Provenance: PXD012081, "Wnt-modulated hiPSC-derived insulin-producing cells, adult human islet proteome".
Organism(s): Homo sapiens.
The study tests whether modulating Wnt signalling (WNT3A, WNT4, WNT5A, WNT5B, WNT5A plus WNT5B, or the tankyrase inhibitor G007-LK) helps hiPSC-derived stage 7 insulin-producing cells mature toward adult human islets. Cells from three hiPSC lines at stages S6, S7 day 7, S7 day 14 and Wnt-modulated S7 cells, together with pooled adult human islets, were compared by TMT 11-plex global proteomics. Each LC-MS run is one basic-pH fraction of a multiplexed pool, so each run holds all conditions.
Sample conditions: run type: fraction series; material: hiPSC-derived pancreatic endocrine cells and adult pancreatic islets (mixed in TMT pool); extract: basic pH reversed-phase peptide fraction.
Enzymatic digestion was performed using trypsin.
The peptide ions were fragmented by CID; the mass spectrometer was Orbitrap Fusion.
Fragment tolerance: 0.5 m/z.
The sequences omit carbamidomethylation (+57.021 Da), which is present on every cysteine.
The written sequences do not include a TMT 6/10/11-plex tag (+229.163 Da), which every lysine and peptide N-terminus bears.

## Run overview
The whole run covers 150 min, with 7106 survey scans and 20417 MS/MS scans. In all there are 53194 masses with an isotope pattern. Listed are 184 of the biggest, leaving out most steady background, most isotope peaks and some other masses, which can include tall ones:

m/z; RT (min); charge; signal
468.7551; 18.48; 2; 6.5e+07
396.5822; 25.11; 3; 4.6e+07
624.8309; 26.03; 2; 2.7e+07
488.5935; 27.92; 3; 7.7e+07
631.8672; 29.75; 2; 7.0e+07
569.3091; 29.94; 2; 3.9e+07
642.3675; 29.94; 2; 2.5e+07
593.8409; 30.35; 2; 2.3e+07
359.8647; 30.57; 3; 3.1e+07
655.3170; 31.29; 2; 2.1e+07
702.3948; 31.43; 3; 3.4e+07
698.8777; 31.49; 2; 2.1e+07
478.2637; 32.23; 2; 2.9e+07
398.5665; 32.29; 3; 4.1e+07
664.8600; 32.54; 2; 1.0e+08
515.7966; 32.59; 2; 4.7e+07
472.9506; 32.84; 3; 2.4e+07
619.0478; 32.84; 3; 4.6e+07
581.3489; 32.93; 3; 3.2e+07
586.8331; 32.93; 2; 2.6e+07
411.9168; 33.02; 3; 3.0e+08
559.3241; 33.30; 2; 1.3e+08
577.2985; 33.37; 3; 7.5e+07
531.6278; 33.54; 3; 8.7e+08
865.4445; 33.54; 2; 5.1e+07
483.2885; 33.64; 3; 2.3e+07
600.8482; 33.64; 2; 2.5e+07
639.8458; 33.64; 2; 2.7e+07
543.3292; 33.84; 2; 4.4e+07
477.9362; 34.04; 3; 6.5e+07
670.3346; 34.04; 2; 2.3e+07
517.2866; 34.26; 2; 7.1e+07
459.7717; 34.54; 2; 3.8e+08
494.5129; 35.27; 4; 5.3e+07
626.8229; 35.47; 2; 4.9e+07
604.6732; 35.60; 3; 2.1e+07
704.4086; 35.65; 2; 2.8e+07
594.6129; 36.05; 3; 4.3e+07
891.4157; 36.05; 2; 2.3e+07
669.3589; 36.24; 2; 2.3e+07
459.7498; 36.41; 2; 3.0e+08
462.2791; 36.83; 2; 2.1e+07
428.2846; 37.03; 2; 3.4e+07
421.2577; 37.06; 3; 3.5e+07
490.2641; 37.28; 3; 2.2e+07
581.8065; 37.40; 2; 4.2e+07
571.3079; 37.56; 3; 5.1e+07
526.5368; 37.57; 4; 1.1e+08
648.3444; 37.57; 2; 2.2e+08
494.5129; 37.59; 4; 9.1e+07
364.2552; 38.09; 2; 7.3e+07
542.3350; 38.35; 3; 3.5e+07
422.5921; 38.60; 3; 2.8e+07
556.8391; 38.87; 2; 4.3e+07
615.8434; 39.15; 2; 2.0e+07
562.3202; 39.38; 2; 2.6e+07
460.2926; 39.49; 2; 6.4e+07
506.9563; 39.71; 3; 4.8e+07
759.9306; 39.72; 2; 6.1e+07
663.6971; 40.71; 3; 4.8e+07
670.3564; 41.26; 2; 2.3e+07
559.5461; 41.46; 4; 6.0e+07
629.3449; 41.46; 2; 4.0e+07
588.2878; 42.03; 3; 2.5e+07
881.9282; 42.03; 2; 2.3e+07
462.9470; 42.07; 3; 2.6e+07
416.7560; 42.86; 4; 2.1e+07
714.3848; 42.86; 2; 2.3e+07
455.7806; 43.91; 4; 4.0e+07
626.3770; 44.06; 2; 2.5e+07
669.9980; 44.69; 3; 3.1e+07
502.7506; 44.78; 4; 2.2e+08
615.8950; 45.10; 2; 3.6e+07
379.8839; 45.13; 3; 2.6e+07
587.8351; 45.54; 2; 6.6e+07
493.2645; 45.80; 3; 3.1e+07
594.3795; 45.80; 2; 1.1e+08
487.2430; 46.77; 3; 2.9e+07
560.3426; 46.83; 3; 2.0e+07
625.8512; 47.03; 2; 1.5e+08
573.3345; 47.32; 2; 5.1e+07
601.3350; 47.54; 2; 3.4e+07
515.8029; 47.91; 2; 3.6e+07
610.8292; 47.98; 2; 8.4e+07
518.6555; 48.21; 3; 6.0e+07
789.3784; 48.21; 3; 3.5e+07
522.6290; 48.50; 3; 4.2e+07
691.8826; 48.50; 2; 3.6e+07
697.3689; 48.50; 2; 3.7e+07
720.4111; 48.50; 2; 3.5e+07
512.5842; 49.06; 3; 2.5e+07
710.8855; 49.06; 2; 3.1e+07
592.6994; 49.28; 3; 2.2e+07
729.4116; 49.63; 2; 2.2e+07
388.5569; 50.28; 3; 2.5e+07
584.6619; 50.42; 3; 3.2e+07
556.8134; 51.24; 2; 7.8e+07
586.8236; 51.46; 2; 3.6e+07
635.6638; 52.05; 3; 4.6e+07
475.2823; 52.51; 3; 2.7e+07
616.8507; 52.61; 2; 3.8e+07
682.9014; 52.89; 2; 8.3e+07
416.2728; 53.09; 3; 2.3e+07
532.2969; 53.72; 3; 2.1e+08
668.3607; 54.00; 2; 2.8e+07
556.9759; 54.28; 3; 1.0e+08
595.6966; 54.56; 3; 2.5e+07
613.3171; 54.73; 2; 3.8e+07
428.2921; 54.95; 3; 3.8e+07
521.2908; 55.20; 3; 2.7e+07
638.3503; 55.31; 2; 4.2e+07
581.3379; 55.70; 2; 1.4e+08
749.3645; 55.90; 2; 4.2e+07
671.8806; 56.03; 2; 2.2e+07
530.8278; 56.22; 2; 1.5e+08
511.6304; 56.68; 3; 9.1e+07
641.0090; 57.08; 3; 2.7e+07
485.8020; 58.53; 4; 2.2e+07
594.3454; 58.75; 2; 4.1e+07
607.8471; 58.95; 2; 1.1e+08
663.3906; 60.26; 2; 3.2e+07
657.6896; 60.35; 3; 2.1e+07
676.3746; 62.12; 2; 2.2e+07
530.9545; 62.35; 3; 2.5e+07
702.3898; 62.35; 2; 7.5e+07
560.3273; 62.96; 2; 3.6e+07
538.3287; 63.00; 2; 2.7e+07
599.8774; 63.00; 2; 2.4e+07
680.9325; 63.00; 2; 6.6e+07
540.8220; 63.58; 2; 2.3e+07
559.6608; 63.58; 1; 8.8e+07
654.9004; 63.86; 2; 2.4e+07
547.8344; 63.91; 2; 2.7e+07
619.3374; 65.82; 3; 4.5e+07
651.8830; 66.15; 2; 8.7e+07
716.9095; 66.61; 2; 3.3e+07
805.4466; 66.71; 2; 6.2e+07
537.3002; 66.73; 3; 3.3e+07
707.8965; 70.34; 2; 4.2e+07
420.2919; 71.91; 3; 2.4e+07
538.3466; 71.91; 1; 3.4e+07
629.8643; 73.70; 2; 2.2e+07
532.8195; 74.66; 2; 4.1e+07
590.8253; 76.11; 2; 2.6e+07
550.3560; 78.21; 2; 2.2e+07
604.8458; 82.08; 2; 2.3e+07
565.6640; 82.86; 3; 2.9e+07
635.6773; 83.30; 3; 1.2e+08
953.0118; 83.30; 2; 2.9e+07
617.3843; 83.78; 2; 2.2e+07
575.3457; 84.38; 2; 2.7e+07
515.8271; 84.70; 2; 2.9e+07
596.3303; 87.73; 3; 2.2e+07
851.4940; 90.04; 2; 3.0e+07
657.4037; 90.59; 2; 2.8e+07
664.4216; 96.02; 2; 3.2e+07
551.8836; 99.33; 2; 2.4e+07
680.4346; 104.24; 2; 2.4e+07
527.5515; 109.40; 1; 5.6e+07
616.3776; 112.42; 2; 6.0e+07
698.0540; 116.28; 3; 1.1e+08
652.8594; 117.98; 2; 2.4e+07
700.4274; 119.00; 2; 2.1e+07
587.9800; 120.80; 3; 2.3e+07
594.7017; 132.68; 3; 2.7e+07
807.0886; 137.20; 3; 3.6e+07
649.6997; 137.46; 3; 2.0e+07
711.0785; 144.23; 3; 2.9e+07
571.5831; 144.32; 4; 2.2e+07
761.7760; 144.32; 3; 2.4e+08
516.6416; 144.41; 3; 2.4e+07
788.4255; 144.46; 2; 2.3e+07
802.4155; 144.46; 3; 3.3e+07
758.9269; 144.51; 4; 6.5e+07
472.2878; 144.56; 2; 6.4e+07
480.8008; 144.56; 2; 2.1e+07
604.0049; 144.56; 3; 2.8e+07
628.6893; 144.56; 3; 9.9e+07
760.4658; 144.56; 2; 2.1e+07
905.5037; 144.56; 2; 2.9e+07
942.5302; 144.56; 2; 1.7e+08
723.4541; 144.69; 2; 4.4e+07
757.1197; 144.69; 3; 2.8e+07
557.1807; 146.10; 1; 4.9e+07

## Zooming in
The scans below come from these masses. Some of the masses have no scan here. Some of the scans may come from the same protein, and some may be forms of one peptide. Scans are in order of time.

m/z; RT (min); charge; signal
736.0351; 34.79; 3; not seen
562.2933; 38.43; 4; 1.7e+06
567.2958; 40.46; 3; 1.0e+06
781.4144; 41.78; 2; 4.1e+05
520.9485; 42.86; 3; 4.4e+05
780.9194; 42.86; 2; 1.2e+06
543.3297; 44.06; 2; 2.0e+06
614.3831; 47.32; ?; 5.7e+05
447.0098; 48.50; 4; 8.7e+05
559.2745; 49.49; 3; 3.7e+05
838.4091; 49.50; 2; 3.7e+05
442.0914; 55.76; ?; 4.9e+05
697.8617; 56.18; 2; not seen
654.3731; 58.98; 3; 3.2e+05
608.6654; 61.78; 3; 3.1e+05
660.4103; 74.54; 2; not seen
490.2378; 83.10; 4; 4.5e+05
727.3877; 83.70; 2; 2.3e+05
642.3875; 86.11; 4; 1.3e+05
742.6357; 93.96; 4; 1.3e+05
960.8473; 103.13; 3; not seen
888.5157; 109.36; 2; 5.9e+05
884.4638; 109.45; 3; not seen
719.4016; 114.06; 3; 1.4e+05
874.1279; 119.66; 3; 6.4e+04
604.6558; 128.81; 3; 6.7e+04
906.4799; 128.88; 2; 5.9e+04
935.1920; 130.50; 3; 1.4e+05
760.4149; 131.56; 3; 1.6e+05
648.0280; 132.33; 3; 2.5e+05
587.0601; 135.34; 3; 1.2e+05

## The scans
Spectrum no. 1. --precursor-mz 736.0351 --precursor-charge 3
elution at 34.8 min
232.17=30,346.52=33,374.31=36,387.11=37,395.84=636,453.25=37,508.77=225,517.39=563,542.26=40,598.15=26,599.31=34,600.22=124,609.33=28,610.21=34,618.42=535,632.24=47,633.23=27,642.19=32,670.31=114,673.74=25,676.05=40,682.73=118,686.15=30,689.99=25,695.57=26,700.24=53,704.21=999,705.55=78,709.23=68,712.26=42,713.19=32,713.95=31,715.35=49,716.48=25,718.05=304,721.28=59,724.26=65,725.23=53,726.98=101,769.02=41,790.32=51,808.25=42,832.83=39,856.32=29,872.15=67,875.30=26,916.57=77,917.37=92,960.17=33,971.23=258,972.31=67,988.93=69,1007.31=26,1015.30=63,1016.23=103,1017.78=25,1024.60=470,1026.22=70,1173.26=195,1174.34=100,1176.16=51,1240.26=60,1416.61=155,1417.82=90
Fragment ions: 790.32 y5, 395.84 y5²⁺, 517.39 y7²⁺, 618.42 y9²⁺, 769.02 y11²⁺, 832.83 y13²⁺, 917.37 y15²⁺, 542.26 b4, 599.31 b5, 670.31 b6, 856.32 b7, 971.23 b8, 1173.26 b10, 1416.61 b12, 1016.23 b16²⁺, 715.35 y4-H2O, 716.48 y4-H2O+i, 972.31 b8+i, 1174.34 b10+i
Hits:
1. GSPAGAWDSDQN[Deamidated]GNSKR [98%]

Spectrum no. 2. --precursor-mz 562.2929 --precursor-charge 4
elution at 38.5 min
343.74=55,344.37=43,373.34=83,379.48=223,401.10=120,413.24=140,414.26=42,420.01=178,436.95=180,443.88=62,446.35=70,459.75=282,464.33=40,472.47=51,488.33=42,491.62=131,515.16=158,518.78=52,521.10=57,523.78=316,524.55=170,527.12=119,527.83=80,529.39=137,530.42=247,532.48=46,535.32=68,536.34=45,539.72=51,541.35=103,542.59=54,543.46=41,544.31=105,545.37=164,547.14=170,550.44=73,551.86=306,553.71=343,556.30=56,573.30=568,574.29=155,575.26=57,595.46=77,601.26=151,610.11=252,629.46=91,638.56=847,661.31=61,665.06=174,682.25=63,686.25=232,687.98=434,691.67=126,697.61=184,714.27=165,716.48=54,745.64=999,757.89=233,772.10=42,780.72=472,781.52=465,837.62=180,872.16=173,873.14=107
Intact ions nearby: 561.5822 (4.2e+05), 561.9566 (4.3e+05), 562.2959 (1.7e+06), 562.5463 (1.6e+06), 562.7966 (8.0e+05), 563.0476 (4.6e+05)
Fragment ions: 413.24 y3, 573.30 y4, 686.25 y5, 872.16 y7, 665.06 y13²⁺, 446.35 b2, 459.75 b4²⁺, 523.78 b6²⁺, 610.11 b8²⁺, 638.56 b9²⁺, 687.98 b10²⁺, 745.64 b11²⁺, 780.72 b12²⁺, 837.62 b13²⁺, 629.46 b9-H2O²⁺, 414.26 y3+i, 574.29 y4+i, 873.14 y7+i
Hits:
1. SEKDGAATGVDAICTHR [98%]

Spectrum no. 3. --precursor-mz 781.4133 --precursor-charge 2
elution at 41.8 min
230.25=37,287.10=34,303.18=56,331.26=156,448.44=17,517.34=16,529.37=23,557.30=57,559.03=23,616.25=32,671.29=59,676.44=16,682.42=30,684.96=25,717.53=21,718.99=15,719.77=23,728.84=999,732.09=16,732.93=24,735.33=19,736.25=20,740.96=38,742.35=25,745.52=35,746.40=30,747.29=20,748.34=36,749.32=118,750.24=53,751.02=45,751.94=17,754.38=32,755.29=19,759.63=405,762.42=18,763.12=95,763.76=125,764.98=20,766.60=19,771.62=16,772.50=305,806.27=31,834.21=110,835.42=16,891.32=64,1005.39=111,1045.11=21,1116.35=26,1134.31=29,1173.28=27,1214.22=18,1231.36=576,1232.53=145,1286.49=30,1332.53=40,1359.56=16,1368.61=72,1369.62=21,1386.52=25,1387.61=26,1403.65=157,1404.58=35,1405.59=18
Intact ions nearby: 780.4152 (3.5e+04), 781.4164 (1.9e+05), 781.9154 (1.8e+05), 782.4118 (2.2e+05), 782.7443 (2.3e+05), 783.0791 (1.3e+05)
Fragment ions: 891.32 y8, 1005.39 y9, 1134.31 y10, 1231.36 y11, 616.25 y11²⁺, 331.26 b1, 557.30 b3, 671.29 b4, 834.21 b5, 1286.49 b10, 1387.61 b11, 303.18 a1, 529.37 a3, 806.27 a5, 772.50 p-H2O²⁺, 1232.53 y11+i
Hits:
1. TPENYPNAGLTR [99%]

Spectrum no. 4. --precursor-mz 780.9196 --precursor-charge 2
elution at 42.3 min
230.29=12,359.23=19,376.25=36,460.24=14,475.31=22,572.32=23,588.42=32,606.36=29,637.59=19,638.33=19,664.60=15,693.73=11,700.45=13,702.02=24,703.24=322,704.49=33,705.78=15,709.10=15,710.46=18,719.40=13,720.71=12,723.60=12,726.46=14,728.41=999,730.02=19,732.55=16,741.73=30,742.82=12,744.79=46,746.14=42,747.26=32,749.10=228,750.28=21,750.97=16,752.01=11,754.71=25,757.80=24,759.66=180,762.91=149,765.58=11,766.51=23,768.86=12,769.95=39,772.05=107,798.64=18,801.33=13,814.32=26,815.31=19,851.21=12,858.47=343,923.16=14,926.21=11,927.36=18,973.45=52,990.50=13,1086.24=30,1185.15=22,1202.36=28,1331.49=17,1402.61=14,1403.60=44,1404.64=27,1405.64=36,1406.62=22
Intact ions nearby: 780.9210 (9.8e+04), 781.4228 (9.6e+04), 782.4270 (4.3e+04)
Fragment ions: 376.25 y1, 475.31 y2, 638.33 y3, 858.47 y5, 973.45 y6, 588.42 b3, 703.24 b4, 772.05 p-H2O²⁺
Hits:
1. ETQN[Deamidated]GYYVK [99%]

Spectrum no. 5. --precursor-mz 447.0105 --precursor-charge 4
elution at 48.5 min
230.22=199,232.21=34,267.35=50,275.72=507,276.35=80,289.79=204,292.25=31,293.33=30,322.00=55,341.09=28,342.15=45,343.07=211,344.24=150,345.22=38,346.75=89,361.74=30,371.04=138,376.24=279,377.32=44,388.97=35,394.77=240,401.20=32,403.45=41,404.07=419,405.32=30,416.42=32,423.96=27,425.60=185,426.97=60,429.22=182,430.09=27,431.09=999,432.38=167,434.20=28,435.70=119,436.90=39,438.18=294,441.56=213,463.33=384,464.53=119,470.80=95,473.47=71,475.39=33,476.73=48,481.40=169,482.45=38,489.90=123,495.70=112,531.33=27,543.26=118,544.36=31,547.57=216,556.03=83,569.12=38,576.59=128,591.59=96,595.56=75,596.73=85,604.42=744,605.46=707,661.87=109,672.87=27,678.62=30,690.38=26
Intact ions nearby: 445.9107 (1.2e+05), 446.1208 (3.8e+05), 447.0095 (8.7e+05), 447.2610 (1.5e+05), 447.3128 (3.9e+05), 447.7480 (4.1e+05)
Fragment ions: 376.24 y1, 463.33 y2, 576.59 y3, 489.90 y6²⁺, 547.57 y7²⁺, 604.42 y8²⁺, 289.79 b3²⁺, 346.75 b4²⁺, 556.03 b7²⁺, 661.87 b9²⁺, 404.07 b5²⁺ or b8³⁺, 377.32 y1+i
Hits:
1. NPHNDRFVLSK [99%]

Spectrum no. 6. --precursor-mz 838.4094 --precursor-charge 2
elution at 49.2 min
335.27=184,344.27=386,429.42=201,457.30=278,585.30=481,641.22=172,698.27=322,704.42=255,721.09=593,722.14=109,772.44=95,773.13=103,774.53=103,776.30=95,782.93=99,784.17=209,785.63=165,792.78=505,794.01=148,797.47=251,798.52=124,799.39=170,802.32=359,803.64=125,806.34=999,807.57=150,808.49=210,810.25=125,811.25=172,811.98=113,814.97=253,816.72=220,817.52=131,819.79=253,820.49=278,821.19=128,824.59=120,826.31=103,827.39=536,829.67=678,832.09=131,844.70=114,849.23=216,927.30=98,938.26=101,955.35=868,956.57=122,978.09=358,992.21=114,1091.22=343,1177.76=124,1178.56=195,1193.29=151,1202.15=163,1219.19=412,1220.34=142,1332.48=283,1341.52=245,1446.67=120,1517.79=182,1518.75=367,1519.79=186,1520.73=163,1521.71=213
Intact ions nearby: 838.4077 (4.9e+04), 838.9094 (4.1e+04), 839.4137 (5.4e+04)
Fragment ions: 721.09 y5, 849.23 y6, 978.09 y7, 1091.22 y8, 1219.19 y9, 1332.48 y10, 344.27 b1, 457.30 b2, 585.30 b3, 698.27 b4, 827.39 b5, 955.35 b6, 1341.52 b9, 832.09 y6-NH3, 810.25 b5-NH3, 829.67 p-H2O²⁺, 722.14 y5+i, 1220.34 y9+i
Hits:
1. NIQLEQPCECR [99%]

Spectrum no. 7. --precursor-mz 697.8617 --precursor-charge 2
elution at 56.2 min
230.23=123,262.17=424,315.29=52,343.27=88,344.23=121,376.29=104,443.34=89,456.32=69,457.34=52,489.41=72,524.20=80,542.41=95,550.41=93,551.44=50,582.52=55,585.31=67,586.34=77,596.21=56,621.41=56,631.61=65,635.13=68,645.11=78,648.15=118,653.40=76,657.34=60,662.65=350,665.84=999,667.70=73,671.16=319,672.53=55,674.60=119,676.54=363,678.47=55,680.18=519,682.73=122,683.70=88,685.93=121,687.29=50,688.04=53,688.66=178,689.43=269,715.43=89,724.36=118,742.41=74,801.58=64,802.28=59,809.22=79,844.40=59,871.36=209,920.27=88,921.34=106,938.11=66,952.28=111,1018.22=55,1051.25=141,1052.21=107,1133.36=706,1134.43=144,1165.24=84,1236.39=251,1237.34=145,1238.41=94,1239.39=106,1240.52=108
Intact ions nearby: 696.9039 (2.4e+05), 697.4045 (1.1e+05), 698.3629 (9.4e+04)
Fragment ions: 262.17 y2, 952.28 y8, 1051.25 y9, 344.23 b1, 443.34 b2, 542.41 b3, 671.16 b4, 742.41 b5, 871.36 b6, 1018.22 b7, 1133.36 b8, 635.13 y5-H2O, 524.20 y4 or b3-H2O, 724.36 y6 or b5-H2O, 688.66 p-H2O²⁺, 1052.21 y9+i, 1134.43 b8+i
Hits:
1. NVVEAQ[Deamidated]FDSR [99%]

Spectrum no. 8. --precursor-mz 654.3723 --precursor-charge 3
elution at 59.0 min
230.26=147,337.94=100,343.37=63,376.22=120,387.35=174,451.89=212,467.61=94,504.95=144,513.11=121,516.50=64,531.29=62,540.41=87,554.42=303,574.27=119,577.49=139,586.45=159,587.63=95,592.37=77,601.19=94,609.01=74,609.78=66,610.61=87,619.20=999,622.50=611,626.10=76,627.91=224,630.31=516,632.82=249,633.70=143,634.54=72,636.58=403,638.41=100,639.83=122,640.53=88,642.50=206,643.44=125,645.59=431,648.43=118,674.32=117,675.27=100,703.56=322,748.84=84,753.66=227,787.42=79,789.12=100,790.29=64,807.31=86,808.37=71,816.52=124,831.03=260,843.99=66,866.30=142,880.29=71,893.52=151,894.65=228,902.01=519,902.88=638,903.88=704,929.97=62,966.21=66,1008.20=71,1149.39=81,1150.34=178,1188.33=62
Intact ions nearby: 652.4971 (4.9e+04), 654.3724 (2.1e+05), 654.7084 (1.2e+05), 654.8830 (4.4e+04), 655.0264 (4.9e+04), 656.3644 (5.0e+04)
Fragment ions: 387.35 y4²⁺, 902.88 y5, 451.89 y5²⁺, 516.50 y6²⁺, 630.31 y8²⁺, 787.42 y11²⁺, 831.03 y12²⁺, 554.42 y12³⁺, 574.27 b4, 703.56 b5, 816.52 b6, 642.50 b10-H2O²⁺ or y3-H2O, 648.43 p-H2O³⁺
Hits:
1. ASSVEINEEIQKR [99%]

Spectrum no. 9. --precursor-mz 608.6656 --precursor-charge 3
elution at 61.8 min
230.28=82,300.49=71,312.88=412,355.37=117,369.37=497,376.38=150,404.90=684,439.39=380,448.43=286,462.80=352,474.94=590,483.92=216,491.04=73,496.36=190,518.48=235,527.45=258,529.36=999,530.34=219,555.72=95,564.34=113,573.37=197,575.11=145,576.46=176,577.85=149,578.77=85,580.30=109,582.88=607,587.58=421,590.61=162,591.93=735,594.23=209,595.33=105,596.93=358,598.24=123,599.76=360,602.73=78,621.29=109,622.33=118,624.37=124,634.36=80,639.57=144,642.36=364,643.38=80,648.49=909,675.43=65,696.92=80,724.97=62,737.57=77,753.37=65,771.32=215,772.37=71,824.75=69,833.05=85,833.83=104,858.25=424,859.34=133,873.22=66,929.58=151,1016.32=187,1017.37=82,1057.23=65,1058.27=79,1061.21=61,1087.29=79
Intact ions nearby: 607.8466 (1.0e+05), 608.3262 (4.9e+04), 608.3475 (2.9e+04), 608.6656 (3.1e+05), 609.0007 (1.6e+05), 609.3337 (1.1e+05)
Fragment ions: 529.36 y5, 642.36 y6, 771.32 y7, 858.25 y8, 929.58 y9, 1016.32 y10, 496.36 b2, 312.88 b3²⁺, 737.57 b4, 369.37 b4²⁺, 404.90 b5²⁺, 448.43 b6²⁺, 483.92 b7²⁺, 527.45 b8²⁺, 591.93 b9²⁺, 648.49 b10²⁺, 696.92 b11²⁺, 474.94 b7-H2O²⁺, 582.88 b9-H2O²⁺, 624.37 b3 or y6-H2O, 602.73 p-H2O³⁺, 530.34 y5+i, 643.38 y6+i, 772.37 y7+i, 859.34 y8+i, 1017.37 y10+i
Hits:
1. EHQLASASELPLGSR [99%]

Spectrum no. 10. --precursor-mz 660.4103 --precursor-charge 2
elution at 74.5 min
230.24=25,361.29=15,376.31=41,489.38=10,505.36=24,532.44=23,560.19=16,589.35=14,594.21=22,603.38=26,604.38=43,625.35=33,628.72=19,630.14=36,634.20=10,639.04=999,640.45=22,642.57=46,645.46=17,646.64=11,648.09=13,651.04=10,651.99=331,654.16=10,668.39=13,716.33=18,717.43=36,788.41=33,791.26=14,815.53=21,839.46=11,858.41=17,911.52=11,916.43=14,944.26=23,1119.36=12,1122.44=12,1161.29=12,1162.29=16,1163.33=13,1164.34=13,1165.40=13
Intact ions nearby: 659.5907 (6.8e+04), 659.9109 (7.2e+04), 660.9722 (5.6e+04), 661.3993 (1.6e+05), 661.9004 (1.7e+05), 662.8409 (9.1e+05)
Fragment ions: 376.31 y1, 489.38 y2, 603.38 y3, 604.38 b3, 717.43 b4
Hits:
1. TSWINLK [45%]
2. VAGM[Oxidation]LAVGK [10%]
The fragments do not clearly separate these candidates.

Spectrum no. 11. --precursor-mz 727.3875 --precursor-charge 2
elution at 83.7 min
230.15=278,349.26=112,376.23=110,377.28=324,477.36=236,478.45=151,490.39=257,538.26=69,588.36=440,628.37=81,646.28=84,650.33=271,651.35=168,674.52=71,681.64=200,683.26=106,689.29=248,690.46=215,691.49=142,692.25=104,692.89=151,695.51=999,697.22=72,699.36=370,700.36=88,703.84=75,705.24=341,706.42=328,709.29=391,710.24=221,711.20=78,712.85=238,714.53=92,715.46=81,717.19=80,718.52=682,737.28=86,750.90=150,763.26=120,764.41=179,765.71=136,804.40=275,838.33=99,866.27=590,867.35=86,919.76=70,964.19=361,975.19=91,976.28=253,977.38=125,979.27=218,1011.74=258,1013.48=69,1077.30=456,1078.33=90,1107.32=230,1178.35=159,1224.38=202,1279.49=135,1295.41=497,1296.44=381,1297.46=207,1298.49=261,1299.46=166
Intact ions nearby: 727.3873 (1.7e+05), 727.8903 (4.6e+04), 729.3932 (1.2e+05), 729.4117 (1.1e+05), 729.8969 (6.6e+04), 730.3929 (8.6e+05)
Fragment ions: 588.36 y5, 717.19 y6, 804.40 y7, 964.19 y8, 1077.30 y9, 377.28 b1, 490.39 b2, 650.33 b3, 737.28 b4, 866.27 b5, 1279.49 b9, 349.26 a1, 709.29 a4, 718.52 p-H2O²⁺, 867.35 b5+i, 1078.33 y9+i
Hits:
1. FLCSELQATR [99%]

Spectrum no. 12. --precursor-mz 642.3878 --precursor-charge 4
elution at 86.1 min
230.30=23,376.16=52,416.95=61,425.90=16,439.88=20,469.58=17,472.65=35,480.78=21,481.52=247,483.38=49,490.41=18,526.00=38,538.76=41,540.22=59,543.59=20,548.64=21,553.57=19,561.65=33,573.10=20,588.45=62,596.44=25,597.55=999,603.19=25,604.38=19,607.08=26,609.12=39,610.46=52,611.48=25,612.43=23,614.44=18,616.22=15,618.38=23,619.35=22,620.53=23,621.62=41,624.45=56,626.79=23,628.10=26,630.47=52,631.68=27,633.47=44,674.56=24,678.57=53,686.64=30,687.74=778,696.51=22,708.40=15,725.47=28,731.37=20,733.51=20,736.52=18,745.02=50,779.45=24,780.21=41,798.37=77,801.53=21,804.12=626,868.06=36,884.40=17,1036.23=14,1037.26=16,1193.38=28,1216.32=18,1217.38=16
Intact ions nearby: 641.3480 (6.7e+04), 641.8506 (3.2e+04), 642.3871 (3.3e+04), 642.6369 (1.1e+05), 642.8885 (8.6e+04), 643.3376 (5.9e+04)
Fragment ions: 481.52 y4²⁺, 687.74 y8²⁺, 745.02 y9²⁺, 801.53 y10²⁺, 483.38 b4²⁺, 597.55 b6²⁺, 696.51 b8²⁺, 868.06 b11²⁺
Hits:
1. YKQSLDPTVDEVKK [99%]

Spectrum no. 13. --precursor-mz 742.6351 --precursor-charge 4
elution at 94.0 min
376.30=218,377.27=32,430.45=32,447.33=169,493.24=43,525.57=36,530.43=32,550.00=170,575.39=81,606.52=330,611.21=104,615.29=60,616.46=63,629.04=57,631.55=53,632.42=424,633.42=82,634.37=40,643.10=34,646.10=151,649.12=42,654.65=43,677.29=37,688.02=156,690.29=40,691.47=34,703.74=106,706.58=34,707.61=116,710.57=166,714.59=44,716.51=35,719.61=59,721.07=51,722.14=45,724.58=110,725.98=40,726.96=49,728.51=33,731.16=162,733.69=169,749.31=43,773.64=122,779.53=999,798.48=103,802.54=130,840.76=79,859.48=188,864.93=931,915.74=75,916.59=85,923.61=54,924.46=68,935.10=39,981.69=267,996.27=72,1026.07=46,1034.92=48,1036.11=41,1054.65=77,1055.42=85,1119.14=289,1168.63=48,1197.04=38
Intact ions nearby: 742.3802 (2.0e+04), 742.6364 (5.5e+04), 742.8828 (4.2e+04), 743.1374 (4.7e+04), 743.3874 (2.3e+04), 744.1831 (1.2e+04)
Fragment ions: 376.30 y1, 447.33 y2, 575.39 y3, 632.42 y4, 859.48 y6, 493.24 b7²⁺, 550.00 b8²⁺, 606.52 b9²⁺, 688.02 b10²⁺, 802.54 b12²⁺, 981.69 b15²⁺, 1055.42 b16²⁺, 1119.14 b17²⁺, 1168.63 b18²⁺, 377.27 y1+i, 633.42 y4+i
Hits:
1. TSRPENAIIYNN[Deamidated]NEDFQVGQAK [45%]
2. TSRPENAIIYN[Deamidated]NNEDFQVGQAK [30%]
3. TSRPENAIIYNNN[Deamidated]EDFQVGQAK [5%]
Positional isomers that this scan does not fully resolve.

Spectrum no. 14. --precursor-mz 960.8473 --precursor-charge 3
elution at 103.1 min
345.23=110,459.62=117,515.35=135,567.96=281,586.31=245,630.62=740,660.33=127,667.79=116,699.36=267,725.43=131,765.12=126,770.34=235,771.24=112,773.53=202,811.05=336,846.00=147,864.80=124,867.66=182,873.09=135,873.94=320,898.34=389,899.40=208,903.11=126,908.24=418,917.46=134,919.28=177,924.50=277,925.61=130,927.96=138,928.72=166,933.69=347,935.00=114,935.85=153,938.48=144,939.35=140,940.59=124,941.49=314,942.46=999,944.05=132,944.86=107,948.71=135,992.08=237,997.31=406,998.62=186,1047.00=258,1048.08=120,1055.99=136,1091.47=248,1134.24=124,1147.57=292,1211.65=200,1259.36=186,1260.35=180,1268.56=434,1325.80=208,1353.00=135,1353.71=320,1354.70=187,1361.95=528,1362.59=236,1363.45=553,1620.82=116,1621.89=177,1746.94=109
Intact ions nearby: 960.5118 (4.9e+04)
Fragment ions: 660.33 y3, 459.62 y5²⁺, 630.62 y8²⁺, 1746.94 y13, 873.94 y13²⁺, 942.46 y14²⁺, 992.08 y15²⁺, 1055.99 y16²⁺, 1091.47 y17²⁺, 1268.56 y21²⁺, 345.23 b1, 586.31 b4, 699.36 b5, 770.34 b6, 898.34 b7, 997.31 b8, 567.96 b9²⁺, 667.79 b11²⁺, 725.43 b12²⁺, 1621.89 b14, 811.05 b14²⁺, 867.66 b15²⁺, 917.46 b16²⁺, 1353.71 b21²⁺, 1047.00 b18²⁺ or y16-H2O²⁺, 771.24 b6+i, 899.40 b7+i
Hits:
1. DLGALAQVHAEN[Deamidated]GDIVEEEQKR [80%]
2. DLGALAQVHAENGDIVEEEQ[Deamidated]KR [10%]

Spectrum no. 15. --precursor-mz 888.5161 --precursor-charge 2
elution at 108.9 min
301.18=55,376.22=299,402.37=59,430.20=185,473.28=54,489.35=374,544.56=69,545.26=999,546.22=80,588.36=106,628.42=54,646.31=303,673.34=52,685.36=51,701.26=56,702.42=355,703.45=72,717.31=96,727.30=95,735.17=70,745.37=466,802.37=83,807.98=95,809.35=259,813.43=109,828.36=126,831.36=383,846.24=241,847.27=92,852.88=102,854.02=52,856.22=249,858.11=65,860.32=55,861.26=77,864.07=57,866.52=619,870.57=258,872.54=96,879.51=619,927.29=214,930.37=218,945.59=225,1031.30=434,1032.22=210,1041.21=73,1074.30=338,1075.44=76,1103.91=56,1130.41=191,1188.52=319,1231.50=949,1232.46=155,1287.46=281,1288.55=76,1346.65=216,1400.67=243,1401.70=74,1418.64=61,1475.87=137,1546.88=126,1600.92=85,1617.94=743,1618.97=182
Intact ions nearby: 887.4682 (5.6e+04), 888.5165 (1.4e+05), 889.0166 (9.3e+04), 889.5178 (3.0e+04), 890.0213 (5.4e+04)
Fragment ions: 376.22 y1, 489.35 y2, 588.36 y3, 702.42 y4, 831.36 y5, 930.37 y6, 1031.30 y7, 1130.41 y8, 1231.50 y9, 1346.65 y10, 1475.87 y11, 301.18 b1, 430.20 b2, 545.26 b3, 646.31 b4, 745.37 b5, 846.24 b6, 945.59 b7, 1074.30 b8, 1188.52 b9, 1287.46 b10, 1400.67 b11, 685.36 y4-NH3, 813.43 y5-H2O, 628.42 b4-H2O, 727.30 b5-H2O, 828.36 b6-H2O, 927.29 b7-H2O, 402.37 a2, 717.31 a5, 879.51 p-H2O²⁺, 546.22 b3+i, 703.45 y4+i, 847.27 b6+i, 1032.22 y7+i, 1075.44 b8+i, 1232.46 y9+i, 1288.55 b10+i, 1401.70 b11+i
Hits:
1. AEDTVTVENVLK [99%]

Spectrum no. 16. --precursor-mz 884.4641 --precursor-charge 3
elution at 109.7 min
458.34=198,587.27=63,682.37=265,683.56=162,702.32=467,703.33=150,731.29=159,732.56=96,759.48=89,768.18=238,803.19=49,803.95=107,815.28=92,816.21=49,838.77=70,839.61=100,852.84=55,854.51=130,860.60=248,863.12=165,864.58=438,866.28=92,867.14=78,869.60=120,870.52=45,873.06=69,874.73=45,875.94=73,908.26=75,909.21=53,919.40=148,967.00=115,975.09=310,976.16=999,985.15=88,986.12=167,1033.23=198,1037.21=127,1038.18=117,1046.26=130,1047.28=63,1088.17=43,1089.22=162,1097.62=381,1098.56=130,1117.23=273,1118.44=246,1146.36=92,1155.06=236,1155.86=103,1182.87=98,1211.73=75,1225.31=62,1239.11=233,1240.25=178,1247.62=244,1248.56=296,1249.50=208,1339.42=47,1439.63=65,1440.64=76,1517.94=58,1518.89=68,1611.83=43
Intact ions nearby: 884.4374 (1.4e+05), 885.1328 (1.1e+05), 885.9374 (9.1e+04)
Fragment ions: 682.37 y6, 768.18 y15²⁺, 919.40 y18²⁺, 1033.23 y20²⁺, 1097.62 y21²⁺, 1155.06 y22²⁺, 458.34 b2, 587.27 b3, 702.32 b4, 815.28 b5, 1046.26 b7, 1182.87 b21²⁺, 1239.11 b22²⁺, 1439.63 b12-NH3, 975.09 y19²⁺ or b6, 703.33 b4+i, 816.21 b5+i, 1047.28 b7+i
Hits:
1. LDEDLCAAPANGGNVSRPPVTLR [99%]

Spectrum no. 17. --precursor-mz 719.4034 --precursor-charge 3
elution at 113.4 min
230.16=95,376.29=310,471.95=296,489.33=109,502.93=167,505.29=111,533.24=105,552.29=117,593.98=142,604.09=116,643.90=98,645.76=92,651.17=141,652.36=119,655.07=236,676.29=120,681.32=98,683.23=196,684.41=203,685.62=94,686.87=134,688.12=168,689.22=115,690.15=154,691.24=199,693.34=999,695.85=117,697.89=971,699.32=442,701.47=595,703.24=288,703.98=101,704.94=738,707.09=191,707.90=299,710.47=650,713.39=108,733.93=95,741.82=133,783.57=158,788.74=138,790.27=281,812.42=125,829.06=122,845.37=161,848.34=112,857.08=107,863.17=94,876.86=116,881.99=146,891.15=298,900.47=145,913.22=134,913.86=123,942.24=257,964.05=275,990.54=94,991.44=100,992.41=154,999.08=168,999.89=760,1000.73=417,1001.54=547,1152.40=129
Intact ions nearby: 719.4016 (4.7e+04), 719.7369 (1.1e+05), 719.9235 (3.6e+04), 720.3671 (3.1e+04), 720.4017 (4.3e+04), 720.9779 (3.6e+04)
Fragment ions: 376.29 y1, 505.29 y2, 691.24 y3, 845.37 y5, 942.24 y6, 1152.40 y8, 655.07 y9²⁺, 812.42 y11²⁺, 863.17 y12²⁺, 913.86 y13²⁺, 533.24 b3, 848.34 b5, 502.93 b6²⁺, 704.94 b10²⁺, 891.15 b13²⁺, 710.47 y10-H2O²⁺, 881.99 b13-H2O²⁺, 713.39 p-H2O³⁺
Hits:
1. TTTWERPLPPGWEK [99%]

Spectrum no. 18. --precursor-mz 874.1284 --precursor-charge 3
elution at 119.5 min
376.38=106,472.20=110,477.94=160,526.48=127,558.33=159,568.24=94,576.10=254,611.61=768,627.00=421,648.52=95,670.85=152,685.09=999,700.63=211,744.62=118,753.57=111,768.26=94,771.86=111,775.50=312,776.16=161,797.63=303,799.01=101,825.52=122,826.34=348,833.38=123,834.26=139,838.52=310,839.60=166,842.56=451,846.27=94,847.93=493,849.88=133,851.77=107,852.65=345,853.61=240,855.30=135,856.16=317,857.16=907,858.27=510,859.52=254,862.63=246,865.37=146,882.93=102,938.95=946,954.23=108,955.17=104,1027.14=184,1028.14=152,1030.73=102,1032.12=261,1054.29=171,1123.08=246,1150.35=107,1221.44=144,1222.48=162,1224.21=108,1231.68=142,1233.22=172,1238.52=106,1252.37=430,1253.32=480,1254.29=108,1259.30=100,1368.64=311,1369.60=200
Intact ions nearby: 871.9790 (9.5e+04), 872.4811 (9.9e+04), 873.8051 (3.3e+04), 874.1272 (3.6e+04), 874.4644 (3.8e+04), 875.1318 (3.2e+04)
Fragment ions: 857.16 y8, 1027.14 y10, 1252.37 y12, 627.00 y12²⁺, 700.63 y13²⁺, 834.26 y16²⁺, 1032.12 y20²⁺, 558.33 b3, 768.26 b5, 954.23 b7, 1221.44 b10, 611.61 b10²⁺, 1368.64 b11, 685.09 b11²⁺, 797.63 b13²⁺, 826.34 b14²⁺, 1030.73 b19²⁺, 1150.35 b9 or b21-H2O²⁺, 858.27 y8+i, 1028.14 y10+i, 1369.60 b11+i
Hits:
1. RGDLPGEPVAFPQGLPAGAEEQR [99%]

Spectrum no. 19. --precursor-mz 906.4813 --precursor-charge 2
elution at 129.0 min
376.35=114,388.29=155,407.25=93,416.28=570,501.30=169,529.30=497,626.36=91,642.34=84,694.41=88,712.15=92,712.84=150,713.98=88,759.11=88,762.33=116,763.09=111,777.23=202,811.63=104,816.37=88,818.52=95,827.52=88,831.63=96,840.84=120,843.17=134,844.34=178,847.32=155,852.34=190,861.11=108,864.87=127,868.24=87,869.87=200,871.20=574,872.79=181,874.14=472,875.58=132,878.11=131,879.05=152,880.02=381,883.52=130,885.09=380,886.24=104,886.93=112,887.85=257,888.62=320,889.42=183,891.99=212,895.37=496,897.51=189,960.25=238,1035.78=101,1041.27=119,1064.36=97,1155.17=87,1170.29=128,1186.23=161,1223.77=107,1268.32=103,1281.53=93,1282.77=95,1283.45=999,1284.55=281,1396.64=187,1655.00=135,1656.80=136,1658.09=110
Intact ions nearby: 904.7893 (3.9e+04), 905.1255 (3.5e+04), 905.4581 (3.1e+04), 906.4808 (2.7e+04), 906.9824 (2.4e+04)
Fragment ions: 847.32 y7, 960.25 y8, 1283.45 y11, 642.34 y11²⁺, 1396.64 y12, 416.28 b2, 529.30 b3, 626.36 b4, 852.34 b6, 1064.36 b8, 388.29 a2, 501.30 a3, 897.51 p-H2O²⁺, 1284.55 y11+i
Hits:
1. GELPPELVQQMEGR [99%]

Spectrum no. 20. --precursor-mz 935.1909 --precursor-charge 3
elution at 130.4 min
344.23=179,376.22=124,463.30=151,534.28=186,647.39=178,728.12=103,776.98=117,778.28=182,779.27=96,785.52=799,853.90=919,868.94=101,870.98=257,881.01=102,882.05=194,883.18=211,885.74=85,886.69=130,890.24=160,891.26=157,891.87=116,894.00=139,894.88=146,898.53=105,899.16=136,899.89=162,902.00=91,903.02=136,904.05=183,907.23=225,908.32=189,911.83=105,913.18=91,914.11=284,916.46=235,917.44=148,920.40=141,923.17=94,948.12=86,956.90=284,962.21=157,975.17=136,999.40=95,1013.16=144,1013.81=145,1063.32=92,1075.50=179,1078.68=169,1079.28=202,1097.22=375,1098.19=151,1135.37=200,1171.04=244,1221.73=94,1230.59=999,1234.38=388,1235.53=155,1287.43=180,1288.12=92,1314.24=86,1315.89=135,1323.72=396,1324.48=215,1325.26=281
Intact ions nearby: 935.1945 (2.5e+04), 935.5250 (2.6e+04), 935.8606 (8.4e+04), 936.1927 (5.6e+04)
Fragment ions: 376.22 y1, 463.30 y2, 534.28 y3, 647.39 y4, 778.28 y5, 1063.32 y8, 1234.38 y10, 853.90 y12²⁺, 1075.50 y16²⁺, 1230.59 y19²⁺, 344.23 b1, 1097.22 b8, 785.52 b10²⁺, 870.98 b12²⁺, 956.90 b14²⁺, 1135.37 b17²⁺, 1171.04 b18²⁺, 962.21 y14²⁺ or y7, 1079.28 b16²⁺ or b8-H2O, 779.27 y5+i, 1098.19 b8+i, 1235.53 y10+i
Hits:
1. NPNVNLTDKDGNTALMIASK [99%]

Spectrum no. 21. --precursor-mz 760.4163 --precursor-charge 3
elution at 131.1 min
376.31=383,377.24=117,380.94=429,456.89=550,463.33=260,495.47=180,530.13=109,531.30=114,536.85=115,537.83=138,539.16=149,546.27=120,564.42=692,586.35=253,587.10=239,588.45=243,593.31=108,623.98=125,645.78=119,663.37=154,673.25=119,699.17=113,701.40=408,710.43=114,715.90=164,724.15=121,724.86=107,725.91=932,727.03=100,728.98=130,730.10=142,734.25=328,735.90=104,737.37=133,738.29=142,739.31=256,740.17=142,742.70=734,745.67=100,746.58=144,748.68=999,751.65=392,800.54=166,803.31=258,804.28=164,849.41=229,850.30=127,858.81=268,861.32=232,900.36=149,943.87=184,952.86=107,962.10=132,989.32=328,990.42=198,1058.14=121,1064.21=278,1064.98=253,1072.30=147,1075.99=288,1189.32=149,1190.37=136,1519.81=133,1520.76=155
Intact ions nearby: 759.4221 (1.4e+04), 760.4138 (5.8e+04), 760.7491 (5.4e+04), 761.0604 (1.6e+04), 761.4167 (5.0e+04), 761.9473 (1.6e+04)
Fragment ions: 376.31 y1, 463.33 y2, 564.42 y3, 663.37 y4, 380.94 y5²⁺, 861.32 y6, 645.78 y11²⁺, 739.31 y12²⁺, 588.45 b4, 989.32 b7, 623.98 b10²⁺, 1519.81 b13, 858.81 b15²⁺, 730.10 y12-H2O²⁺, 586.35 b9-H2O²⁺, 751.65 b13-H2O²⁺, 849.41 b15-H2O²⁺, 546.27 y9²⁺ or y3-H2O, 803.31 y13²⁺ or b6, 377.24 y1+i, 990.42 b7+i, 1520.76 b13+i
Hits:
1. GSTLSQWSLGN[Deamidated]GTPVTSK [70%]
2. GSTLSQ[Deamidated]WSLGNGTPVTSK [15%]
Positional isomers that this scan does not fully resolve.

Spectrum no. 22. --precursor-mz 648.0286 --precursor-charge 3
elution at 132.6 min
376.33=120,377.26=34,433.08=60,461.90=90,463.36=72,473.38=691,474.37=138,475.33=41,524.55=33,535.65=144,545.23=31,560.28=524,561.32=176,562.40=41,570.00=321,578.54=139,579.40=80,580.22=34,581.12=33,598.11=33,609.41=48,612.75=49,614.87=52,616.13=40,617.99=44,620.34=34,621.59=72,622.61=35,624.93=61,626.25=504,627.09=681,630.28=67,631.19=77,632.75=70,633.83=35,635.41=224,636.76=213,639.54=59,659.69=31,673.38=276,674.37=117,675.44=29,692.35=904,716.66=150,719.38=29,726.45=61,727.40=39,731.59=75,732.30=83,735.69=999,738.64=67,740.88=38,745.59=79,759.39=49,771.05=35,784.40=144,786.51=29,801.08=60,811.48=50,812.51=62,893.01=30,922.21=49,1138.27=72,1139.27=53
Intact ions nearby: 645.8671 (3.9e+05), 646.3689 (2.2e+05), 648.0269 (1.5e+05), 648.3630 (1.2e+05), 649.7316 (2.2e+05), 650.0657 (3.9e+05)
Fragment ions: 376.33 y1, 473.38 y2, 560.28 y3, 673.38 y4, 786.51 y5, 631.19 b4, 759.39 b5, 461.90 b6²⁺, 535.65 b7²⁺, 578.54 b8²⁺, 635.41 b9²⁺, 692.35 b10²⁺, 735.69 b11²⁺, 570.00 b8-H2O²⁺, 626.25 b9-H2O²⁺, 377.26 y1+i, 474.37 y2+i, 561.32 y3+i, 674.37 y4+i
Hits:
1. ESGQQYFSIISPK [99%]

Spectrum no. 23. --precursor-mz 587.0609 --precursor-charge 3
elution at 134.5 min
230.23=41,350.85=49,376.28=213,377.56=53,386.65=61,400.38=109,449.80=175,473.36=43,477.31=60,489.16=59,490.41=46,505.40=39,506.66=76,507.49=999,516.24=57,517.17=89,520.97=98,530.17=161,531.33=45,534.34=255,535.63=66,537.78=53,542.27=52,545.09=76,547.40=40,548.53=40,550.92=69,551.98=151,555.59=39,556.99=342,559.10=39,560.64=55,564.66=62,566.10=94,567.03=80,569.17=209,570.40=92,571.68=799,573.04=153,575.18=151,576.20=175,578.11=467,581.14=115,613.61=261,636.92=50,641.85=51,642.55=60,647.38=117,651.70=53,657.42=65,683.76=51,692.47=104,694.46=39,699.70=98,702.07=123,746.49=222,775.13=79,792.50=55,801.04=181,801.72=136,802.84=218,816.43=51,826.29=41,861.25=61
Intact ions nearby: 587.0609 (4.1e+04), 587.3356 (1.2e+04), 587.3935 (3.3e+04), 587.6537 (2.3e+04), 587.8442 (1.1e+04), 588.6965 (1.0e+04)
Fragment ions: 376.28 y1, 477.31 y2, 534.34 y3, 647.38 y4, 746.49 y5, 530.17 y8²⁺, 400.38 b3²⁺, 449.80 b4²⁺, 507.49 b5²⁺, 556.99 b6²⁺, 613.61 b7²⁺, 692.47 b9²⁺, 581.14 p-H2O³⁺
Hits:
1. LKVVDVIGTK [99%]

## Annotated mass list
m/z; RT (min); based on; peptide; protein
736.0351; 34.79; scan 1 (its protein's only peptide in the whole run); GSPAGAWDSDQN[Deamidated]GNSKR; VWA5B2 (rests on one peptide)
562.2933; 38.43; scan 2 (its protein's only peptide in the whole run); SEKDGAATGVDAICTHR; MUC16 (rests on one peptide)
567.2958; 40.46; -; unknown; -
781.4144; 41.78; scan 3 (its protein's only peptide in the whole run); TPENYPNAGLTR; LPA (rests on one peptide)
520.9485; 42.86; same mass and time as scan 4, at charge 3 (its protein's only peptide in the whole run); ETQN[Deamidated]GYYVK; NRP2 (rests on one peptide)
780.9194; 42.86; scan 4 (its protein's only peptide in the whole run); ETQN[Deamidated]GYYVK; NRP2 (rests on one peptide)
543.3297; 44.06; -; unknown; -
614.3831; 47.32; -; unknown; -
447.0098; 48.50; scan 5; NPHNDRFVLSK; TKT
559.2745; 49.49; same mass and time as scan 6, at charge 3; NIQLEQPCECR; HS6ST2
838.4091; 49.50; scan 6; NIQLEQPCECR; HS6ST2
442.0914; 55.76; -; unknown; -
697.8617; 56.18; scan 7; NVVEAQ[Deamidated]FDSR; CPB1
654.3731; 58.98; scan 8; ASSVEINEEIQKR; HS6ST2
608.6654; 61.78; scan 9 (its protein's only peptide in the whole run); EHQLASASELPLGSR; ZNRD2 (rests on one peptide)
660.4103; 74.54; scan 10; TSWINLK (only a guess); -
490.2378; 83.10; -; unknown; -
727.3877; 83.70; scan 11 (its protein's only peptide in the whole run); FLCSELQATR; FAM98C (rests on one peptide)
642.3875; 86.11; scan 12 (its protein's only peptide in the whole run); YKQSLDPTVDEVKK; RPTOR (rests on one peptide)
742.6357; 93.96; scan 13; TSRPENAIIYNN[Deamidated]NEDFQVGQAK (site uncertain); TKT
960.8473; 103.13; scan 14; DLGALAQVHAEN[Deamidated]GDIVEEEQKR (uncertain); DPYSL4
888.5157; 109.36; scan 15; AEDTVTVENVLK; CPB1
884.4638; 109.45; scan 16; LDEDLCAAPANGGNVSRPPVTLR; PCBP4
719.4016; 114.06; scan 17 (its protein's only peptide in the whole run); TTTWERPLPPGWEK; WWP2 (rests on one peptide)
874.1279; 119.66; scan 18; RGDLPGEPVAFPQGLPAGAEEQR; CABIN1
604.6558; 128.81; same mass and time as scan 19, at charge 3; GELPPELVQQMEGR; CABIN1
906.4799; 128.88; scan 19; GELPPELVQQMEGR; CABIN1
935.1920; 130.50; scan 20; NPNVNLTDKDGNTALMIASK; KIDINS220
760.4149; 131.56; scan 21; GSTLSQWSLGN[Deamidated]GTPVTSK (site uncertain); ERMP1
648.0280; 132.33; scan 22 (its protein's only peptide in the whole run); ESGQQYFSIISPK; C1orf50 (rests on one peptide)
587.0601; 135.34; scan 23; LKVVDVIGTK; PRKAR2B

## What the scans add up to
- Scans 5 and 13: 2 peptides of Transketolase (TKT, P29401). These scans cover residues 65-75 and 472-493 of its 623 residues.
- Scans 6 and 8: 2 peptides of Heparan-sulfate 6-O-sulfotransferase 2 (HS6ST2, Q96MM7). These scans cover residues 249-259 and 464-476 of its 605 residues.
- Scans 7 and 15: 2 peptides of Carboxypeptidase B (CPB1, P15086). These scans cover residues 73-84 and 99-108 of its 417 residues.
- Scans 18 and 19: 2 peptides of Calcineurin-binding protein cabin-1 (CABIN1, Q9Y6J0). These scans cover residues 1166-1179 and 1483-1505 of its 2220 residues.